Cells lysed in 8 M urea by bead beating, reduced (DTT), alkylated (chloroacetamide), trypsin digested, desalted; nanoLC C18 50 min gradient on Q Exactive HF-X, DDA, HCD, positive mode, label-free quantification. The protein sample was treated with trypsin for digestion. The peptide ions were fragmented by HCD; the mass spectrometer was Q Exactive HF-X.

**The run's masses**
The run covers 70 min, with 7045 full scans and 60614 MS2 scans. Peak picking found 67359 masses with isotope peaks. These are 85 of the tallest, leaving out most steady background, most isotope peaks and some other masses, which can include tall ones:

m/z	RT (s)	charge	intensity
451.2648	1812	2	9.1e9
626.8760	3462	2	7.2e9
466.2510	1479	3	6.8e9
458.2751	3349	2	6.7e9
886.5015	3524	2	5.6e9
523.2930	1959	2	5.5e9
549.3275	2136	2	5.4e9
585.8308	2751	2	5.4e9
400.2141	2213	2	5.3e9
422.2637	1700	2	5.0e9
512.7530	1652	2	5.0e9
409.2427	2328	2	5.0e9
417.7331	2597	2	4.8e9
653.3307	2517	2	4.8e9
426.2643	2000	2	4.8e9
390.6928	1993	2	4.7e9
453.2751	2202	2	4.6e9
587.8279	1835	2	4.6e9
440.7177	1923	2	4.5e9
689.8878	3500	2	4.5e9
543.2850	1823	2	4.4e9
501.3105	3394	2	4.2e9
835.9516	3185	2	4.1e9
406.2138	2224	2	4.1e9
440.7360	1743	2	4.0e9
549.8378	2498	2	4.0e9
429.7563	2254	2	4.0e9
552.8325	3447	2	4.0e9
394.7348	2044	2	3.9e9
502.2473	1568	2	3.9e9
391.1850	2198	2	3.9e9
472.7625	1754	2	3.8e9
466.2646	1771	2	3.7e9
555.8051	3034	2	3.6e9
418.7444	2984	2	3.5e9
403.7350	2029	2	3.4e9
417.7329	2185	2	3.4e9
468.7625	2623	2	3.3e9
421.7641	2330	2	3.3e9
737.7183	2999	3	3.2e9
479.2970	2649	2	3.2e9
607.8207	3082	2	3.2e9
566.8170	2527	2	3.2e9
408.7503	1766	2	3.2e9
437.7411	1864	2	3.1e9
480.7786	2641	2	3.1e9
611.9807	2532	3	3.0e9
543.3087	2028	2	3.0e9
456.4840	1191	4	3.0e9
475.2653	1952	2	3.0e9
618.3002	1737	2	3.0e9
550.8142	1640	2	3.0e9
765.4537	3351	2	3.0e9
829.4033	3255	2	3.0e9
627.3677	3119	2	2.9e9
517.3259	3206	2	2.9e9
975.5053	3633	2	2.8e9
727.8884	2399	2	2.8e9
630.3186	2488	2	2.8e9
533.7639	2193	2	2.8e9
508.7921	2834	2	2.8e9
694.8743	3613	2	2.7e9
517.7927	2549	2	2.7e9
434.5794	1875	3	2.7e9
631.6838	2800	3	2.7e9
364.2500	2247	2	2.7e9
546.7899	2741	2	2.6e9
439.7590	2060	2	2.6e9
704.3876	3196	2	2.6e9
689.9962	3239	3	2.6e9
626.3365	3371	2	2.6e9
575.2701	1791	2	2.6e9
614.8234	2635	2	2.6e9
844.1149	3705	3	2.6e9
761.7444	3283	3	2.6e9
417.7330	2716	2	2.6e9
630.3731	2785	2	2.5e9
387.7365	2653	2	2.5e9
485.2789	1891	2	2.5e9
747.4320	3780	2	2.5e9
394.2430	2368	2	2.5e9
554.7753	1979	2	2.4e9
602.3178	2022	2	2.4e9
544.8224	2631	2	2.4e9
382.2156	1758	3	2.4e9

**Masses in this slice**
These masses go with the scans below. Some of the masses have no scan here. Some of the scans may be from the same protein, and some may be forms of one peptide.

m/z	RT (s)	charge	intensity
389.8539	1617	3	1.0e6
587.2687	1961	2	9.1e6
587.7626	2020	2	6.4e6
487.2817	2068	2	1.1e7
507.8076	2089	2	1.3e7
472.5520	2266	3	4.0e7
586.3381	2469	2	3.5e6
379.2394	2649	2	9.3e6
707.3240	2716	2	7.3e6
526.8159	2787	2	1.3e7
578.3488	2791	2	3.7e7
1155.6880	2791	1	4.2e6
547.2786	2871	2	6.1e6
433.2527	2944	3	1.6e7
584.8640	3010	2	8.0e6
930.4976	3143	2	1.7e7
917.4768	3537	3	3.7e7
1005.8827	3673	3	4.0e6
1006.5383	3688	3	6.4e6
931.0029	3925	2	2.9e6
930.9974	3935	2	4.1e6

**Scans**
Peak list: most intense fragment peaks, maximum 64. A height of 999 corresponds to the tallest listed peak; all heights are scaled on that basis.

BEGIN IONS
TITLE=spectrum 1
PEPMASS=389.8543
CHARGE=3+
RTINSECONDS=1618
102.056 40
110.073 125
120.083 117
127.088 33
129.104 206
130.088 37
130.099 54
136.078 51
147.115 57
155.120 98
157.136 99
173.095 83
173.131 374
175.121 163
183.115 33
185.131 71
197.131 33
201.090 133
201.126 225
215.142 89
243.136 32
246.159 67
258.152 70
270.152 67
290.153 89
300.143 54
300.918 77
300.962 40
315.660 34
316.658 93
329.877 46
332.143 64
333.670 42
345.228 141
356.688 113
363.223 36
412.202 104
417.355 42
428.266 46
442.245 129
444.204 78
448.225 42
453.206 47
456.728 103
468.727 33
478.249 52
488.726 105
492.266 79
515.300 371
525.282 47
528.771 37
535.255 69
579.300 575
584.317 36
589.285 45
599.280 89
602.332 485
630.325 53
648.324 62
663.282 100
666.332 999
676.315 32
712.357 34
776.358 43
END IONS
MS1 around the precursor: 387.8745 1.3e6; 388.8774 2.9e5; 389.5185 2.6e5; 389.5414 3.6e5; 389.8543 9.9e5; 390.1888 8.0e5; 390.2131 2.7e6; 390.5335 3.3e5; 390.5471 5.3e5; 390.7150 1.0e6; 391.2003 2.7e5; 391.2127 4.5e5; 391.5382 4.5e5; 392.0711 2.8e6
Explained peaks: -
Assignment: no peptide assigned

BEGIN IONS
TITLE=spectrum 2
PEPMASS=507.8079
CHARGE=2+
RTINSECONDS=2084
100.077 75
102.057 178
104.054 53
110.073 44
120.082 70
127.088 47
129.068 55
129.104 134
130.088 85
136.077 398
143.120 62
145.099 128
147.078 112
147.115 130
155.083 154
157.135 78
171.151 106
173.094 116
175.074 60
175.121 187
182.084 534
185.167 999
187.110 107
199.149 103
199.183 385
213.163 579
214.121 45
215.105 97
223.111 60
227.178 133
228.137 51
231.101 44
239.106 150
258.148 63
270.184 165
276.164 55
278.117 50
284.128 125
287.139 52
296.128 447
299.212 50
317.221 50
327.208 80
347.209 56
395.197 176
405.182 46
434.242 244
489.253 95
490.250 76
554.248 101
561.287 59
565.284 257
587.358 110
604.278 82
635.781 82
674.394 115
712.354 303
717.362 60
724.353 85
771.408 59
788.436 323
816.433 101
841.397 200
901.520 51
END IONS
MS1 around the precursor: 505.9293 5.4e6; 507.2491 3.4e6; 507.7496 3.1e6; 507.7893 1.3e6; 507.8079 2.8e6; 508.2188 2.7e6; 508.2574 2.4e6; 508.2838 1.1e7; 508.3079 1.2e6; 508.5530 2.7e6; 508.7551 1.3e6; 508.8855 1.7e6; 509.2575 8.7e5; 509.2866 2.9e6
Explained peaks: 129.104 y1-H2O; 130.088 y1-NH3; 147.115 y1; 199.183 a2; 227.178 b2; 299.212 y3-H2O; 317.221 y3; 587.358 y7; 674.394 y8; 771.408 y9-NH3; 788.436 y9; 901.520 y10
Assignment: LLNSGGGVAVK
How sure: 0.99
Alternatives: n/a
From: 3-hydroxy-3-methylglutaryl coenzyme A reductase (C122C_0765, A0A9Q3SW67)

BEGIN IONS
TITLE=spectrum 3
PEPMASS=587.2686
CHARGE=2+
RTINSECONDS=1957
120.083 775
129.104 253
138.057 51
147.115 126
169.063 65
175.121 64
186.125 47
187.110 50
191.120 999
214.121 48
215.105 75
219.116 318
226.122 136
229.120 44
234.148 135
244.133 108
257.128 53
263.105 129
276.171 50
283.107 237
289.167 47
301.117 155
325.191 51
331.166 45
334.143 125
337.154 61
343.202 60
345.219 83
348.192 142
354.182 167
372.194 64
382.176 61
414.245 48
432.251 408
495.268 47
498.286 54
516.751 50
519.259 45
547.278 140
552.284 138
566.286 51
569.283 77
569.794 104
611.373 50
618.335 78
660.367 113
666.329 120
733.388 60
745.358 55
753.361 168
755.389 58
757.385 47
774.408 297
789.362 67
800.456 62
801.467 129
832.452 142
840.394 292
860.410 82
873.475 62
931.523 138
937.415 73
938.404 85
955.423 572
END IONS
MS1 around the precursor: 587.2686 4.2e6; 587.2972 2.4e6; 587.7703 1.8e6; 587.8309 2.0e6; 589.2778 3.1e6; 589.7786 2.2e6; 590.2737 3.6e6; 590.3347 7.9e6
Explained peaks: 120.083 imm. F; 129.104 y1-H2O; 147.115 y1; 191.120 a2; 219.116 b2; 234.148 y2; 263.105 FD internal; 331.166 y3-NH3; 334.143 b3; 348.192 y3; 552.284 y5; 666.329 y6; 753.361 y7; 840.394 y8; 937.415 y9-H2O; 938.404 y9-NH3; 955.423 y9
Assignment: AFDSSNGFNSK
How sure: 0.99
Alternatives: n/a
From: Xanthine/uracil/thiamine/ascorbate permease family protein (C122C_1429, A0ABM9V6F0)

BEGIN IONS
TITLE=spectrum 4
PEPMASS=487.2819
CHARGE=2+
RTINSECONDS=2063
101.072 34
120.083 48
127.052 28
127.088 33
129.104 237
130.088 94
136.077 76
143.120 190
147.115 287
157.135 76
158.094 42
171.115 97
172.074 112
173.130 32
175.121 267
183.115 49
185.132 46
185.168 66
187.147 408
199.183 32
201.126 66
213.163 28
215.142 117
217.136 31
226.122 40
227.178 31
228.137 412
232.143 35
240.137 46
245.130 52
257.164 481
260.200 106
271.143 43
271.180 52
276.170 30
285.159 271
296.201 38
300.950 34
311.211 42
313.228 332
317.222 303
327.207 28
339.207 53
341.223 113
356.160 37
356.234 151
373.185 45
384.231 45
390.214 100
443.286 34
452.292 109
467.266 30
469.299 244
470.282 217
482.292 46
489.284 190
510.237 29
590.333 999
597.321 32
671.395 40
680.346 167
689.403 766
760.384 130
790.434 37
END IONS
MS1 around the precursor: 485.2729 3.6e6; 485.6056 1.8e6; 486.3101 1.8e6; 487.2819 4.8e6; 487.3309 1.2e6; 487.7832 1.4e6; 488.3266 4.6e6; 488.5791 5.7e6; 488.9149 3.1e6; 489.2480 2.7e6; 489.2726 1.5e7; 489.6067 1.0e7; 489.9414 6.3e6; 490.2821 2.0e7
Explained peaks: 158.094 y1-NH3; 172.074 b3; 175.121 y1; 228.137 GGL internal; 257.164 a4; 276.170 y2; 285.159 b4; 327.207 GGLV internal; 356.234 a5; 373.185 y3-NH3; 384.231 b5; 390.214 y3; 467.266 b6-H2O; 489.284 y4; 590.333 y5; 671.395 y6-H2O; 689.403 y6
Assignment: GGGLVTVNTR
How sure: 0.99
Alternatives: n/a
From: 3-hydroxy-3-methylglutaryl coenzyme A reductase (C122C_0765, A0A9Q3SW67)

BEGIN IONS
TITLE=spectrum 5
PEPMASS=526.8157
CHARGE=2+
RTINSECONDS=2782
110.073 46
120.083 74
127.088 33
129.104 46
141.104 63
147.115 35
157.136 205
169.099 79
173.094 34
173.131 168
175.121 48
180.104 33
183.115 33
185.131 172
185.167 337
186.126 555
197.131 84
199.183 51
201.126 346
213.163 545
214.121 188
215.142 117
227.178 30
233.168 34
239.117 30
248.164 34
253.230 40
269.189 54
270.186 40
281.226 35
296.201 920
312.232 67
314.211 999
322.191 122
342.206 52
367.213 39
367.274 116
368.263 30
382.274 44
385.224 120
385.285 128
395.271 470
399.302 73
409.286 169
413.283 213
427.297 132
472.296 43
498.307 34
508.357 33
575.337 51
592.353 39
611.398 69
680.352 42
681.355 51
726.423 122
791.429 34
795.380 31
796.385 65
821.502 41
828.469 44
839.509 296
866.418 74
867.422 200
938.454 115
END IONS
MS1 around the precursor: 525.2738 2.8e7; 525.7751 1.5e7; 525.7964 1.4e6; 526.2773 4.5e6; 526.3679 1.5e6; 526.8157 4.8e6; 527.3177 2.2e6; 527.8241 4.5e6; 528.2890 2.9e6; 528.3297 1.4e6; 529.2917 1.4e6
Explained peaks: 110.073 imm. H; 129.104 y1-H2O; 147.115 y1; 186.126 a2; 214.121 b2; 248.164 y2; 367.213 y3-H2O; 385.224 y3; 498.307 y4; 611.398 y5; 726.423 y6; 821.502 y7-H2O; 839.509 y7
Assignment: NVLDIIHTK
How sure: 0.99
Alternatives: n/a
From: 3-hydroxy-3-methylglutaryl coenzyme A reductase (C122C_0765, A0A9Q3SW67)

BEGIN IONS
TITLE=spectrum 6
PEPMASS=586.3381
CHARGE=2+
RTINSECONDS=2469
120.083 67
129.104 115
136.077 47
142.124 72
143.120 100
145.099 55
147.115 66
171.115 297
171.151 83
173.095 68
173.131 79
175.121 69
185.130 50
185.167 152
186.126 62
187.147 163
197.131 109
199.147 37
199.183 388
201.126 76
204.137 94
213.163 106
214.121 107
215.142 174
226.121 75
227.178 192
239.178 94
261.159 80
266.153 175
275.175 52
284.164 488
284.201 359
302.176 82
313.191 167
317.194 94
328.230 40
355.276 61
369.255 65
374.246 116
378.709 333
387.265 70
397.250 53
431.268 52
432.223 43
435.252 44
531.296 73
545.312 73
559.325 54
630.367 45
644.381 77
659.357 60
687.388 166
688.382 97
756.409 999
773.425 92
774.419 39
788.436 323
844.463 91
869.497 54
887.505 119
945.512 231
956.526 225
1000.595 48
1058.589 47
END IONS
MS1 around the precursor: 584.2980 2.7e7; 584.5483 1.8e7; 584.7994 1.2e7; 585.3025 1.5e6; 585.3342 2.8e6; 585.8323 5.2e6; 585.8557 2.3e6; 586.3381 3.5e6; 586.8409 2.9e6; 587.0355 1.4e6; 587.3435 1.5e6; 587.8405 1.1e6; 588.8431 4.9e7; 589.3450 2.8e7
Explained peaks: 175.121 y1; 187.147 a2; 197.131 b2-H2O; 215.142 b2; 266.153 y5++; 284.164 b3-H2O; 302.176 b3; 317.194 y3; 378.709 y7++; 397.250 b4-H2O; 432.223 y4; 435.252 y8++; 531.296 y5; 659.357 y6; 756.409 y7; 869.497 y8; 956.526 y9
Assignment: LTSLPQVDAAR selected as M+1
How sure: 0.99
Alternatives: n/a
From: 3-hydroxy-3-methylglutaryl coenzyme A reductase (C122C_0765, A0A9Q3SW67)

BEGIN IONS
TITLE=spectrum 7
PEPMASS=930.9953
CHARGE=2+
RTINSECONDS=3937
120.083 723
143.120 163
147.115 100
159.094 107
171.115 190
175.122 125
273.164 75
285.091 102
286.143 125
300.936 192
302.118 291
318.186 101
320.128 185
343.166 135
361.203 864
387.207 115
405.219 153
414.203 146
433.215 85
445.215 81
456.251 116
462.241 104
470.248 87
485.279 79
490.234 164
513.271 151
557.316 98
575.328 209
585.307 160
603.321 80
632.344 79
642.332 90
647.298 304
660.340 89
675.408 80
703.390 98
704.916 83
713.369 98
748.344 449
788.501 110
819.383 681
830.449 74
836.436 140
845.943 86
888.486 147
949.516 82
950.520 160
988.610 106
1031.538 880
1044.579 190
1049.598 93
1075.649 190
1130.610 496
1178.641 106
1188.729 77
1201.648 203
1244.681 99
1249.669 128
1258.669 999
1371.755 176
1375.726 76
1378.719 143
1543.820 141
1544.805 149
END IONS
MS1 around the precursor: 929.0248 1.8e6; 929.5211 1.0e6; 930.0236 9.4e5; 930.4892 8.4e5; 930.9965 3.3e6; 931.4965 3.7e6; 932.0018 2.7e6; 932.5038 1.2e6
Explained peaks: 120.083 imm. F; 143.120 a2; 159.094 imm. W; 171.115 b2; 175.122 y1; 286.143 N[+0.9840]GI internal; 302.118 DW internal; 318.186 b3; 320.128 FN[+0.9840]G internal; 343.166 N[+0.9840]GIG internal; 361.203 y2; 405.219 a4; 433.215 b4; 462.241 a5; 490.234 b5; 575.328 a6; 585.307 b6-H2O; 603.321 b6; 632.344 a7; 642.332 b7-H2O; 647.298 y5; 660.340 b7; 713.369 b8-H2O; 748.344 y6; 819.383 y7; 830.449 b9; 845.943 y16++; 1031.538 y9; 1130.610 y10; 1201.648 y11; 1258.669 y12; 1371.755 y13
Assignment: GLFN[+0.9840]GIGAVVLATGNDWR
How sure: 0.99
Alternatives: n/a
From: 3-hydroxy-3-methylglutaryl coenzyme A reductase (C122C_0765, A0A9Q3SW67)

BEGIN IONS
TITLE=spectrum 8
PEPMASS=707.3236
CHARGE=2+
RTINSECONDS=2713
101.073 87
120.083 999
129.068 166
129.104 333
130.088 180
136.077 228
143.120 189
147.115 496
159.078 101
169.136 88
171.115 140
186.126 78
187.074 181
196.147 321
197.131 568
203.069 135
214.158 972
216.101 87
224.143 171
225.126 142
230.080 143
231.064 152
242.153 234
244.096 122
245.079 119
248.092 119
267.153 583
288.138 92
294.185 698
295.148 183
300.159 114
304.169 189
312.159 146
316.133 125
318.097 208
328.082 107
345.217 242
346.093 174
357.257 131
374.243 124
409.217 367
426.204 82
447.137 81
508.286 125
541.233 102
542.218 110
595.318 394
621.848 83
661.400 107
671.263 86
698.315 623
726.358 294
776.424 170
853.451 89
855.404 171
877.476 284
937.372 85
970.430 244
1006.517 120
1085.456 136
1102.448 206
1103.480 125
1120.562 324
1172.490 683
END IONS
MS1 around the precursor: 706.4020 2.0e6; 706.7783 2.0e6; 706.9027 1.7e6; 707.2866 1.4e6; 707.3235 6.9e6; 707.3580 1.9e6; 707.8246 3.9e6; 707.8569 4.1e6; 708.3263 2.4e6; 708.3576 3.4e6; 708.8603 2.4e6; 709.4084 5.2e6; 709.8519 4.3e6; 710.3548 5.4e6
Explained peaks: 101.073 a1; 120.083 imm. F; 129.104 y1-H2O; 130.088 y1-NH3; 147.115 y1; 203.069 SD internal; 214.158 a2; 224.143 b2-H2O; 225.126 b2-NH3; 231.064 DD internal; 242.153 b2; 245.079 DE internal; 294.185 y2; 312.159 b3-NH3; 318.097 SDD internal; 409.217 y3; 426.204 b4-H2O; 508.286 y4; 541.233 b5-H2O; 542.218 b5-NH3; 595.318 y5; 671.263 b6-NH3; 698.315 p-H2O++; 726.358 y6; 855.404 y7; 970.430 y8; 1085.456 y9; 1102.448 b10-H2O; 1172.490 y10
Assignment: QISDDEMSVDFK
How sure: 0.99
Alternatives: n/a
From: 3-hydroxy-3-methylglutaryl coenzyme A reductase (C122C_0765, A0A9Q3SW67)
Further peaks fit a co-eluting peptide: FFNETDSTVNLK [z=2] - 295.148 b2; 374.243 y3; 661.400 y6; 776.424 y7; 877.476 y8; 1006.517 y9; 1120.562 y10

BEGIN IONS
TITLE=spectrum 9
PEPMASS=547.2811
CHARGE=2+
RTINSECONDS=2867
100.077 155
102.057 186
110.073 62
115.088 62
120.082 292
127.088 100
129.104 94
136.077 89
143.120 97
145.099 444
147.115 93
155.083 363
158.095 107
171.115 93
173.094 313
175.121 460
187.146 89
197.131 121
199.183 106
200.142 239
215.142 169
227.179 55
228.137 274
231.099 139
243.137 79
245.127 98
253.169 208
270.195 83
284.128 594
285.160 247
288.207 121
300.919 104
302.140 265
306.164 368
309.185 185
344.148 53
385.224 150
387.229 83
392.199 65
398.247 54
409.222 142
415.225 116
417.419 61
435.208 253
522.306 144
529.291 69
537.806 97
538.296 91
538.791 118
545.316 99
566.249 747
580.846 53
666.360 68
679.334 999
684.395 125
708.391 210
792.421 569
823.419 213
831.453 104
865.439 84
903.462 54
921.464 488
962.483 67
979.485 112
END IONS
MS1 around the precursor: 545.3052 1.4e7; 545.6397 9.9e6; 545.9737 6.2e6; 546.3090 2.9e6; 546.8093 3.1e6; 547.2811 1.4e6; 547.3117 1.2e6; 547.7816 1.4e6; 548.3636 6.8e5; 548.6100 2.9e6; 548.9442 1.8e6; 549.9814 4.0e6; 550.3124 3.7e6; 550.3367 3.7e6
Explained peaks: 102.057 imm. E; 145.099 a2; 155.083 b2-H2O; 158.095 y1-NH3; 173.094 b2; 175.121 y1; 199.183 IL-CO internal; 215.142 EI-CO internal; 227.179 IL internal; 231.099 TE internal; 243.137 EI internal; 284.128 b3-H2O; 302.140 b3; 306.164 y2; 387.229 a4; 415.225 b4; 435.208 y3; 566.249 y4; 679.334 y5; 792.421 y6; 903.462 y7-H2O; 921.464 y7
Assignment: ATEILMEMR
How sure: 0.99
Alternatives: n/a
From: 3-hydroxy-3-methylglutaryl coenzyme A reductase (C122C_0765, A0A9Q3SW67)
Further peaks fit a co-eluting peptide: LRDWIFSR [z=2] - 270.195 b2; 385.224 b3; 409.222 y3; 684.395 b5; 708.391 y5; 823.419 y6

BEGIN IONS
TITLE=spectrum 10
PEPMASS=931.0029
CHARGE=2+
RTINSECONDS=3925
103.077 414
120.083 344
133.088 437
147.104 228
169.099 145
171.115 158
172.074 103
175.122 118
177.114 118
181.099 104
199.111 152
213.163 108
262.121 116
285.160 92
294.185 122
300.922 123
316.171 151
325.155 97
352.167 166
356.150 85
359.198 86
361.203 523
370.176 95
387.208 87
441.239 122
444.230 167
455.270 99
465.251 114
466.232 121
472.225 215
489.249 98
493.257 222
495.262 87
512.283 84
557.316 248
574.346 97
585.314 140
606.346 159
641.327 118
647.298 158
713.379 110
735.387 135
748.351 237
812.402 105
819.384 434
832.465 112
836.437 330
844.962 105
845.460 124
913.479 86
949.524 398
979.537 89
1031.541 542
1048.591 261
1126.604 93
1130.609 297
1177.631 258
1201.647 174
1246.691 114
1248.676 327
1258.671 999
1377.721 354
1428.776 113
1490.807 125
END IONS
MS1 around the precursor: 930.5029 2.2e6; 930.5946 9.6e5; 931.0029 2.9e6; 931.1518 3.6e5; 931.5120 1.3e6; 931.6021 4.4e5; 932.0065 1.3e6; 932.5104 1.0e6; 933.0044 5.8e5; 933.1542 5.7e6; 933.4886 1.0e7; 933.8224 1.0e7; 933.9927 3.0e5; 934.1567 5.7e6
Explained peaks: 120.083 imm. F; 171.115 b2; 175.122 y1; 285.160 NGI internal; 361.203 y2; 472.225 b5-NH3; 489.249 b5; 585.314 b6-NH3; 647.298 y5; 748.351 y6; 819.384 y7; 836.437 y16-H2O++; 1031.541 y9; 1130.609 y10; 1201.647 y11; 1258.671 y12; 1428.776 y14
Assignment: GLFNGIGAVVLATGNDWR selected as M+1
How sure: 0.90
Alternatives: GLFN[+0.9840]GIGAVVLATGNDWR (0.05)
From: 3-hydroxy-3-methylglutaryl coenzyme A reductase (C122C_0765, A0A9Q3SW67)

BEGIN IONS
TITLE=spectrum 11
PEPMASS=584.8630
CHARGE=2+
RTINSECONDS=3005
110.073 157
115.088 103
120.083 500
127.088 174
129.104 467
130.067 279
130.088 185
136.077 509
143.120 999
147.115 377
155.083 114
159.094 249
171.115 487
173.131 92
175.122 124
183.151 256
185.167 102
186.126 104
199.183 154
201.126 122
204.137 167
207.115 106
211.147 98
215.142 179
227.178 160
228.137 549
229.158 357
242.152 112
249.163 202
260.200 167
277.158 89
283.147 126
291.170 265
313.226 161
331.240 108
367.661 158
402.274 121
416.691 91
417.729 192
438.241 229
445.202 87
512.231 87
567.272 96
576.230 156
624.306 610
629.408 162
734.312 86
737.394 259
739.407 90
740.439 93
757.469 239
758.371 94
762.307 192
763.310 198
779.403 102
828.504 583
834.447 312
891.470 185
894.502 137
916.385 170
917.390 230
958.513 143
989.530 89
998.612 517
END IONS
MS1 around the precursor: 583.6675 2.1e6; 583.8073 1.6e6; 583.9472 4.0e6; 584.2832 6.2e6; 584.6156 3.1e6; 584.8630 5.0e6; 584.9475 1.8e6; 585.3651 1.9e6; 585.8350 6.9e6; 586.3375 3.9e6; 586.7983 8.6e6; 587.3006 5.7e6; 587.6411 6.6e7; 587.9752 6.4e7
Explained peaks: 129.104 y1-H2O; 130.088 y1-NH3; 143.120 a2; 147.115 y1; 171.115 b2; 228.137 b3; 242.152 GLA internal; 260.200 y2; 313.226 y3-H2O; 331.240 y3; 402.274 y4; 629.408 y6; 740.439 y7-NH3; 757.469 y7; 828.504 y8; 998.612 y10
Assignment: AVGLAQNLAALK
How sure: 0.99
Alternatives: n/a
From: 3-hydroxy-3-methylglutaryl coenzyme A reductase (C122C_0765, A0A9Q3SW67)

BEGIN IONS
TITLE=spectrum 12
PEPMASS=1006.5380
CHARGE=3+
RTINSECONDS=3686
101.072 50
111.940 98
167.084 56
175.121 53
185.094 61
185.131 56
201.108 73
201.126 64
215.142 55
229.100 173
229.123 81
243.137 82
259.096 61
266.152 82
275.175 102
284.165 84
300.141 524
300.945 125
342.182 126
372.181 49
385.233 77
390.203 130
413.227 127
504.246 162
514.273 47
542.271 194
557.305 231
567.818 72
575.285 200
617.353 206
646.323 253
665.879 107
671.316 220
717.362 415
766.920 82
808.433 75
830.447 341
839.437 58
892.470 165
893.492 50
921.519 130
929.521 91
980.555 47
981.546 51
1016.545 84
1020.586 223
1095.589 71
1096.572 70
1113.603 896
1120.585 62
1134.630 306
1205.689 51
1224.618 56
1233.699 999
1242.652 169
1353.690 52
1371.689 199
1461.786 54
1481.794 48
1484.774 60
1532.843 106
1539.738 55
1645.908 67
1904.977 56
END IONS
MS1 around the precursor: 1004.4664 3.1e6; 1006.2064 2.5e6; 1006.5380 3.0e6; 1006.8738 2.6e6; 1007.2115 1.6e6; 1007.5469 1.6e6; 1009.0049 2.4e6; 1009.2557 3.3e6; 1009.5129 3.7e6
Explained peaks: 167.084 PS-H2O internal; 185.094 PS internal; 185.131 AI internal; 201.126 a2; 215.142 IE-CO internal; 229.123 b2; 243.137 IE internal; 259.096 EE internal; 266.152 PSV-H2O internal; 275.175 y3; 284.165 PSV internal; 300.141 PMA internal; 372.181 IEE internal; 390.203 y4; 413.227 PMAI internal; 504.246 y5; 542.271 PMAIE internal; 557.305 y12++; 567.818 b10++; 575.285 y6; 617.353 b11++; 646.323 y7; 665.879 b12++; 671.316 PMAIEE internal; 717.362 y8; 766.920 b14++; 808.433 b7; 830.447 y9; 892.470 y26+++; 921.519 b8; 929.521 y10; 1016.545 y11; 1020.586 b9; 1095.589 y12-H2O; 1096.572 y12-NH3; 1113.603 y12; 1134.630 b10; 1233.699 b11; 1242.652 y13; 1353.690 y14-H2O; 1371.689 y14; 1461.786 b13; 1484.774 y15; 1532.843 b14; 1645.908 b15
Assignment: DIIIDTHLVNVPMAIEEPSVIAAANN[+0.9840]GAK selected as M+1
How sure: 0.90
Alternatives: n/a
From: 3-hydroxy-3-methylglutaryl coenzyme A reductase (C122C_0765, A0A9Q3SW67)

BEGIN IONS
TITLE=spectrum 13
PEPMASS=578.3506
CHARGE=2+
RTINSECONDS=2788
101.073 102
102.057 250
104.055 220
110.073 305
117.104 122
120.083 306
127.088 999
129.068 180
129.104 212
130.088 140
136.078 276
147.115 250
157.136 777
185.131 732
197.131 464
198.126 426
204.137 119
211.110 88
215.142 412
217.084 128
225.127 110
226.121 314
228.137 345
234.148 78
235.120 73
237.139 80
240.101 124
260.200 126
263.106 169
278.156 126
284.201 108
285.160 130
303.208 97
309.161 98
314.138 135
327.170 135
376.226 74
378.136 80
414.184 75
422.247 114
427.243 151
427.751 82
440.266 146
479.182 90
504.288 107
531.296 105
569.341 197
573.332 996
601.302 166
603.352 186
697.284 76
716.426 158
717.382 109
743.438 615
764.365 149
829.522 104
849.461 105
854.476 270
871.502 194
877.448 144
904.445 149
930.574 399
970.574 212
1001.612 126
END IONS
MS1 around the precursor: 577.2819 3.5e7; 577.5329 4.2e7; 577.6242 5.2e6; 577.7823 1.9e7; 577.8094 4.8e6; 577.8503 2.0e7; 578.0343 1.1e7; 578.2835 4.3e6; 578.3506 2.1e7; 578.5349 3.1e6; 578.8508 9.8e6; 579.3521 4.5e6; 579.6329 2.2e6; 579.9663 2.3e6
Explained peaks: 101.073 imm. Q; 102.057 imm. E; 129.104 y1-H2O; 130.088 y1-NH3; 147.115 y1; 157.136 a2; 185.131 b2; 260.200 y2; 284.201 b3; 285.160 VQG internal; 314.138 PSE internal; 569.341 p-NH3++; 573.332 y5; 743.438 y7; 854.476 y8-NH3; 871.502 y8; 970.574 y9
Assignment: AIVQGIPSELK selected as M+1
How sure: 0.99
Alternatives: n/a
From: Xanthine/uracil/thiamine/ascorbate permease family protein (C122C_1429, A0ABM9V6F0)

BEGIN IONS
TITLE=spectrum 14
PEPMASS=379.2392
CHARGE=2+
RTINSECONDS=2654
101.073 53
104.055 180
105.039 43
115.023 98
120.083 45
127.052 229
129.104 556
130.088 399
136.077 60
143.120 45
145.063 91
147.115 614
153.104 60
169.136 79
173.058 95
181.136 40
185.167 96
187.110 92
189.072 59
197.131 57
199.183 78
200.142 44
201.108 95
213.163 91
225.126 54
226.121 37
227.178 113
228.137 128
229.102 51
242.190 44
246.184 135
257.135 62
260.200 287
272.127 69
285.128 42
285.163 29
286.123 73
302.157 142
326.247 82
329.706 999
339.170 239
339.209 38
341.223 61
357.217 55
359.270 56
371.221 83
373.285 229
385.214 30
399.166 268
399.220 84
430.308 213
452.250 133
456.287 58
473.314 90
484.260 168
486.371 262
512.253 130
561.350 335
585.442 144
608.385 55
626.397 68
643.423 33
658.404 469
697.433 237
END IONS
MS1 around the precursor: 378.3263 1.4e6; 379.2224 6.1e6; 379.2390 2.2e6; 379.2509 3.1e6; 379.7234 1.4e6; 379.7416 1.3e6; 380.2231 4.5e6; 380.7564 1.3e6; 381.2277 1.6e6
Explained peaks: 104.055 imm. M; 129.104 y1-H2O; 130.088 y1-NH3; 147.115 y1; 169.136 a2; 189.072 MG internal; 197.131 b2; 199.183 LL-CO internal; 201.108 PM-CO internal; 227.178 LL internal; 229.102 PM internal; 242.190 y2-H2O; 260.200 y2; 302.157 MGL internal; 329.706 y6++; 373.285 y3; 430.308 y4; 561.350 y5; 658.404 y6
Assignment: VPMGLLK
How sure: 0.98
Alternatives: n/a
From: 3-hydroxy-3-methylglutaryl coenzyme A reductase (C122C_0765, A0A9Q3SW67)

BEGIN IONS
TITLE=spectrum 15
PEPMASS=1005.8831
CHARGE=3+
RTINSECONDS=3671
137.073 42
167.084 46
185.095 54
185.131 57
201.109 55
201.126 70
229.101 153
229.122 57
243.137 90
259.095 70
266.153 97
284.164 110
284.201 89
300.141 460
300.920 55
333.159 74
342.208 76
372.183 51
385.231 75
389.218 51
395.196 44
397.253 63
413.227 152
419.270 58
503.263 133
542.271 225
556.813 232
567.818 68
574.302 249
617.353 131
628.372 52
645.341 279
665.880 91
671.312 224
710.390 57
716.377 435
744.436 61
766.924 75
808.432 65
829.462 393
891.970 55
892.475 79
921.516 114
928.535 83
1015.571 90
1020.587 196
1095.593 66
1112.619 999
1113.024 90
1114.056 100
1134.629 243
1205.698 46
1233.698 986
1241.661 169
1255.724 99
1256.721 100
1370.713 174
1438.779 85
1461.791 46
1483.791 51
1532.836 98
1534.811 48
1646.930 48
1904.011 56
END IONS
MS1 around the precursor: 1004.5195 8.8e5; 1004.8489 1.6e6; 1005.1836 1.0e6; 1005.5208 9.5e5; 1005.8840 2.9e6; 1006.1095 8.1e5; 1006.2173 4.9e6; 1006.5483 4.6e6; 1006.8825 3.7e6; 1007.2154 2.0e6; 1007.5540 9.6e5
Explained peaks: 167.084 PS-H2O internal; 185.095 PS internal; 185.131 AI internal; 201.126 a2; 229.122 b2; 243.137 IE internal; 259.095 EE internal; 266.153 PSV-H2O internal; 284.164 PSV internal; 284.201 VIA internal; 300.141 PMA internal; 342.208 b3; 372.183 IEE internal; 389.218 y4; 397.253 PSVI internal; 413.227 PMAI internal; 503.263 y5; 542.271 PMAIE internal; 556.813 y12++; 567.818 b10++; 574.302 y6; 617.353 b11++; 645.341 y7; 665.880 b12++; 671.312 PMAIEE internal; 716.377 y8; 766.924 b14++; 808.432 b7; 829.462 y9; 891.970 y18++; 892.475 y18++ iso1; 921.516 b8; 928.535 y10; 1015.571 y11; 1020.587 b9; 1095.593 y12-NH3; 1112.619 y12; 1134.629 b10; 1205.698 a11; 1233.698 b11; 1241.661 y13; 1370.713 y14; 1461.791 b13; 1483.791 y15; 1532.836 b14; 1904.011 b17
Assignment: DIIIDTHLVNVPMAIEEPSVIAAANNGAK
How sure: 0.99
Alternatives: n/a
From: 3-hydroxy-3-methylglutaryl coenzyme A reductase (C122C_0765, A0A9Q3SW67)

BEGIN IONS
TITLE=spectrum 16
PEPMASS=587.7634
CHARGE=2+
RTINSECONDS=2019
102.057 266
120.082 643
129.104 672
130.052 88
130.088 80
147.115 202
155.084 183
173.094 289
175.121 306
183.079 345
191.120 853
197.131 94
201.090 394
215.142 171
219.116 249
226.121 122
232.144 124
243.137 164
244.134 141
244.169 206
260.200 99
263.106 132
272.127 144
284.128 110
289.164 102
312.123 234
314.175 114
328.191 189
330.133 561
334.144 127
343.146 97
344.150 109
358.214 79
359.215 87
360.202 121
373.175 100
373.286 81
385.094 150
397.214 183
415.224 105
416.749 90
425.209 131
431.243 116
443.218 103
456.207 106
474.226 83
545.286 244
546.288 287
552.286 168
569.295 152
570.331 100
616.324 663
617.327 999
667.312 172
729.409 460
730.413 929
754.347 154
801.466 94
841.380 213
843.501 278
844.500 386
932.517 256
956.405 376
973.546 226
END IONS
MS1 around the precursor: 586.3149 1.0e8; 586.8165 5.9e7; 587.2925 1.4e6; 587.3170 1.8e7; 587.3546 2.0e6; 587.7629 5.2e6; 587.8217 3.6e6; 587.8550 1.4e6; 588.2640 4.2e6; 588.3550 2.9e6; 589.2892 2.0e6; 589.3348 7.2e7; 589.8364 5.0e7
Against scan 3, this peptide measures about 0.99 Da heavier. Shared peaks include scan 3's b2, b3, y1 and y5. Moved by the same mass: that scan's y6 to 667.312, y7 to 754.347, y8 to 841.380, y9 to 956.405.
Explained peaks: 120.082 imm. F; 129.104 y1-H2O; 130.088 y1-NH3; 147.115 y1; 191.120 a2; 219.116 b2; 334.144 b3; 552.286 y5; 667.312 y6; 754.347 y7; 841.380 y8; 956.405 y9
Assignment: AFDSSN[+0.9840]GFNSK
How sure: 0.90
Alternatives: n/a
From: Xanthine/uracil/thiamine/ascorbate permease family protein (C122C_1429, A0ABM9V6F0)

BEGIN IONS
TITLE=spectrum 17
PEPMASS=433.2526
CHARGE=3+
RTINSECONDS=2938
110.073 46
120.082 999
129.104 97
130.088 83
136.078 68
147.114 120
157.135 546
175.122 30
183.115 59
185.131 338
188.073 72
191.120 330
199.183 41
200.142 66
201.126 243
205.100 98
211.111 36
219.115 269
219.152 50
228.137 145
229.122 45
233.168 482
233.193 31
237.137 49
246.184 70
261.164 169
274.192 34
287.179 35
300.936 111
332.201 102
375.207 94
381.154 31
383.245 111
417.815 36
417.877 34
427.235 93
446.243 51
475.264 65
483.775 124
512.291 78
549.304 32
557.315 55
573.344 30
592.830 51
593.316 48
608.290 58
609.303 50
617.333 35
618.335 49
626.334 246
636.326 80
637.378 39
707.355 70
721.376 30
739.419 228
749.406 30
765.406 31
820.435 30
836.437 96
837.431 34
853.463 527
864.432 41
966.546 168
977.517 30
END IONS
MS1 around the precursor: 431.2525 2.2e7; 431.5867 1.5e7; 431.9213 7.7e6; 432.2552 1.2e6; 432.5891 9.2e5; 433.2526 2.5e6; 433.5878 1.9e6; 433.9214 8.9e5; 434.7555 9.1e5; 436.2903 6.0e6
Explained peaks: 110.073 imm. H; 120.082 imm. F; 129.104 y1-H2O; 130.088 y1-NH3; 147.114 y1; 157.135 a2; 185.131 b2; 191.120 AF-CO internal; 200.142 LN-CO internal; 219.115 AF internal; 228.137 LN internal; 233.168 FL-CO internal; 237.137 HV internal; 246.184 y2; 261.164 FL internal; 332.201 b3; 375.207 FLN internal; 381.154 NEH internal; 383.245 y3; 427.235 y7++; 446.243 AFLN internal; 475.264 y8-NH3++; 483.775 y8++; 512.291 y4; 557.315 y9++; 592.830 y10++; 609.303 y5-NH3; 626.334 y5; 739.419 y6; 836.437 y7-NH3; 853.463 y7; 966.546 y8
Assignment: LAFLNLNEHVK
How sure: 0.99
Alternatives: n/a
From: 3-hydroxy-3-methylglutaryl coenzyme A reductase (C122C_0765, A0A9Q3SW67)

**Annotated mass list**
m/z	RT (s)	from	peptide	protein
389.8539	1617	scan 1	unlabelled	-
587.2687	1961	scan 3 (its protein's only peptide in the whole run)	AFDSSNGFNSK	Xanthine/uracil/thiamine/ascorbate permease family protein (A0ABM9V6F0) (rests on one peptide)
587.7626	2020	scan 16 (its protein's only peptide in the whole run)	AFDSSN[+0.9840]GFNSK	Xanthine/uracil/thiamine/ascorbate permease family protein (A0ABM9V6F0) (rests on one peptide)
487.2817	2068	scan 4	GGGLVTVNTR	3-hydroxy-3-methylglutaryl coenzyme A reductase (A0A9Q3SW67)
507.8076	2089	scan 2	LLNSGGGVAVK	3-hydroxy-3-methylglutaryl coenzyme A reductase (A0A9Q3SW67)
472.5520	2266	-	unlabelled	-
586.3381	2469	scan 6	LTSLPQVDAAR selected as M+1	3-hydroxy-3-methylglutaryl coenzyme A reductase (A0A9Q3SW67)
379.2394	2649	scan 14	VPMGLLK	3-hydroxy-3-methylglutaryl coenzyme A reductase (A0A9Q3SW67)
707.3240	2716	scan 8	QISDDEMSVDFK	3-hydroxy-3-methylglutaryl coenzyme A reductase (A0A9Q3SW67)
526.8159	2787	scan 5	NVLDIIHTK	3-hydroxy-3-methylglutaryl coenzyme A reductase (A0A9Q3SW67)
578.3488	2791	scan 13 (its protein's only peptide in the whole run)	AIVQGIPSELK selected as M+1	Xanthine/uracil/thiamine/ascorbate permease family protein (A0ABM9V6F0) (rests on one peptide)
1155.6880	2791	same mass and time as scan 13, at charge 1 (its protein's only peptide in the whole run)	AIVQGIPSELK selected as M+1	Xanthine/uracil/thiamine/ascorbate permease family protein (A0ABM9V6F0) (rests on one peptide)
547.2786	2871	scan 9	ATEILMEMR	3-hydroxy-3-methylglutaryl coenzyme A reductase (A0A9Q3SW67)
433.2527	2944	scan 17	LAFLNLNEHVK	3-hydroxy-3-methylglutaryl coenzyme A reductase (A0A9Q3SW67)
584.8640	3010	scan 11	AVGLAQNLAALK	3-hydroxy-3-methylglutaryl coenzyme A reductase (A0A9Q3SW67)
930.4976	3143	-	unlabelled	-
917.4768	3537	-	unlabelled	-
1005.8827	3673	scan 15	DIIIDTHLVNVPMAIEEPSVIAAANNGAK	3-hydroxy-3-methylglutaryl coenzyme A reductase (A0A9Q3SW67)
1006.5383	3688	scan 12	DIIIDTHLVNVPMAIEEPSVIAAANN[+0.9840]GAK selected as M+1	3-hydroxy-3-methylglutaryl coenzyme A reductase (A0A9Q3SW67)
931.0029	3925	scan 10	GLFNGIGAVVLATGNDWR selected as M+1	3-hydroxy-3-methylglutaryl coenzyme A reductase (A0A9Q3SW67)
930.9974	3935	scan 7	GLFN[+0.9840]GIGAVVLATGNDWR	3-hydroxy-3-methylglutaryl coenzyme A reductase (A0A9Q3SW67)

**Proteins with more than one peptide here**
- Scans 2, 4, 5, 6, 7, 8, 9, 10, 11, 12, 14, 15 and 17: 11 peptides of 3-hydroxy-3-methylglutaryl coenzyme A reductase (C122C_0765, A0A9Q3SW67). These scans cover residues 14-24, 48-94, 141-162, 246-263, 317-325, 336-347 and 384-403 of its 404 residues.
- Scans 3, 13 and 16: 2 peptides of Xanthine/uracil/thiamine/ascorbate permease family protein (C122C_1429, A0ABM9V6F0). These scans cover residues 121-131 and 317-327 of its 483 residues.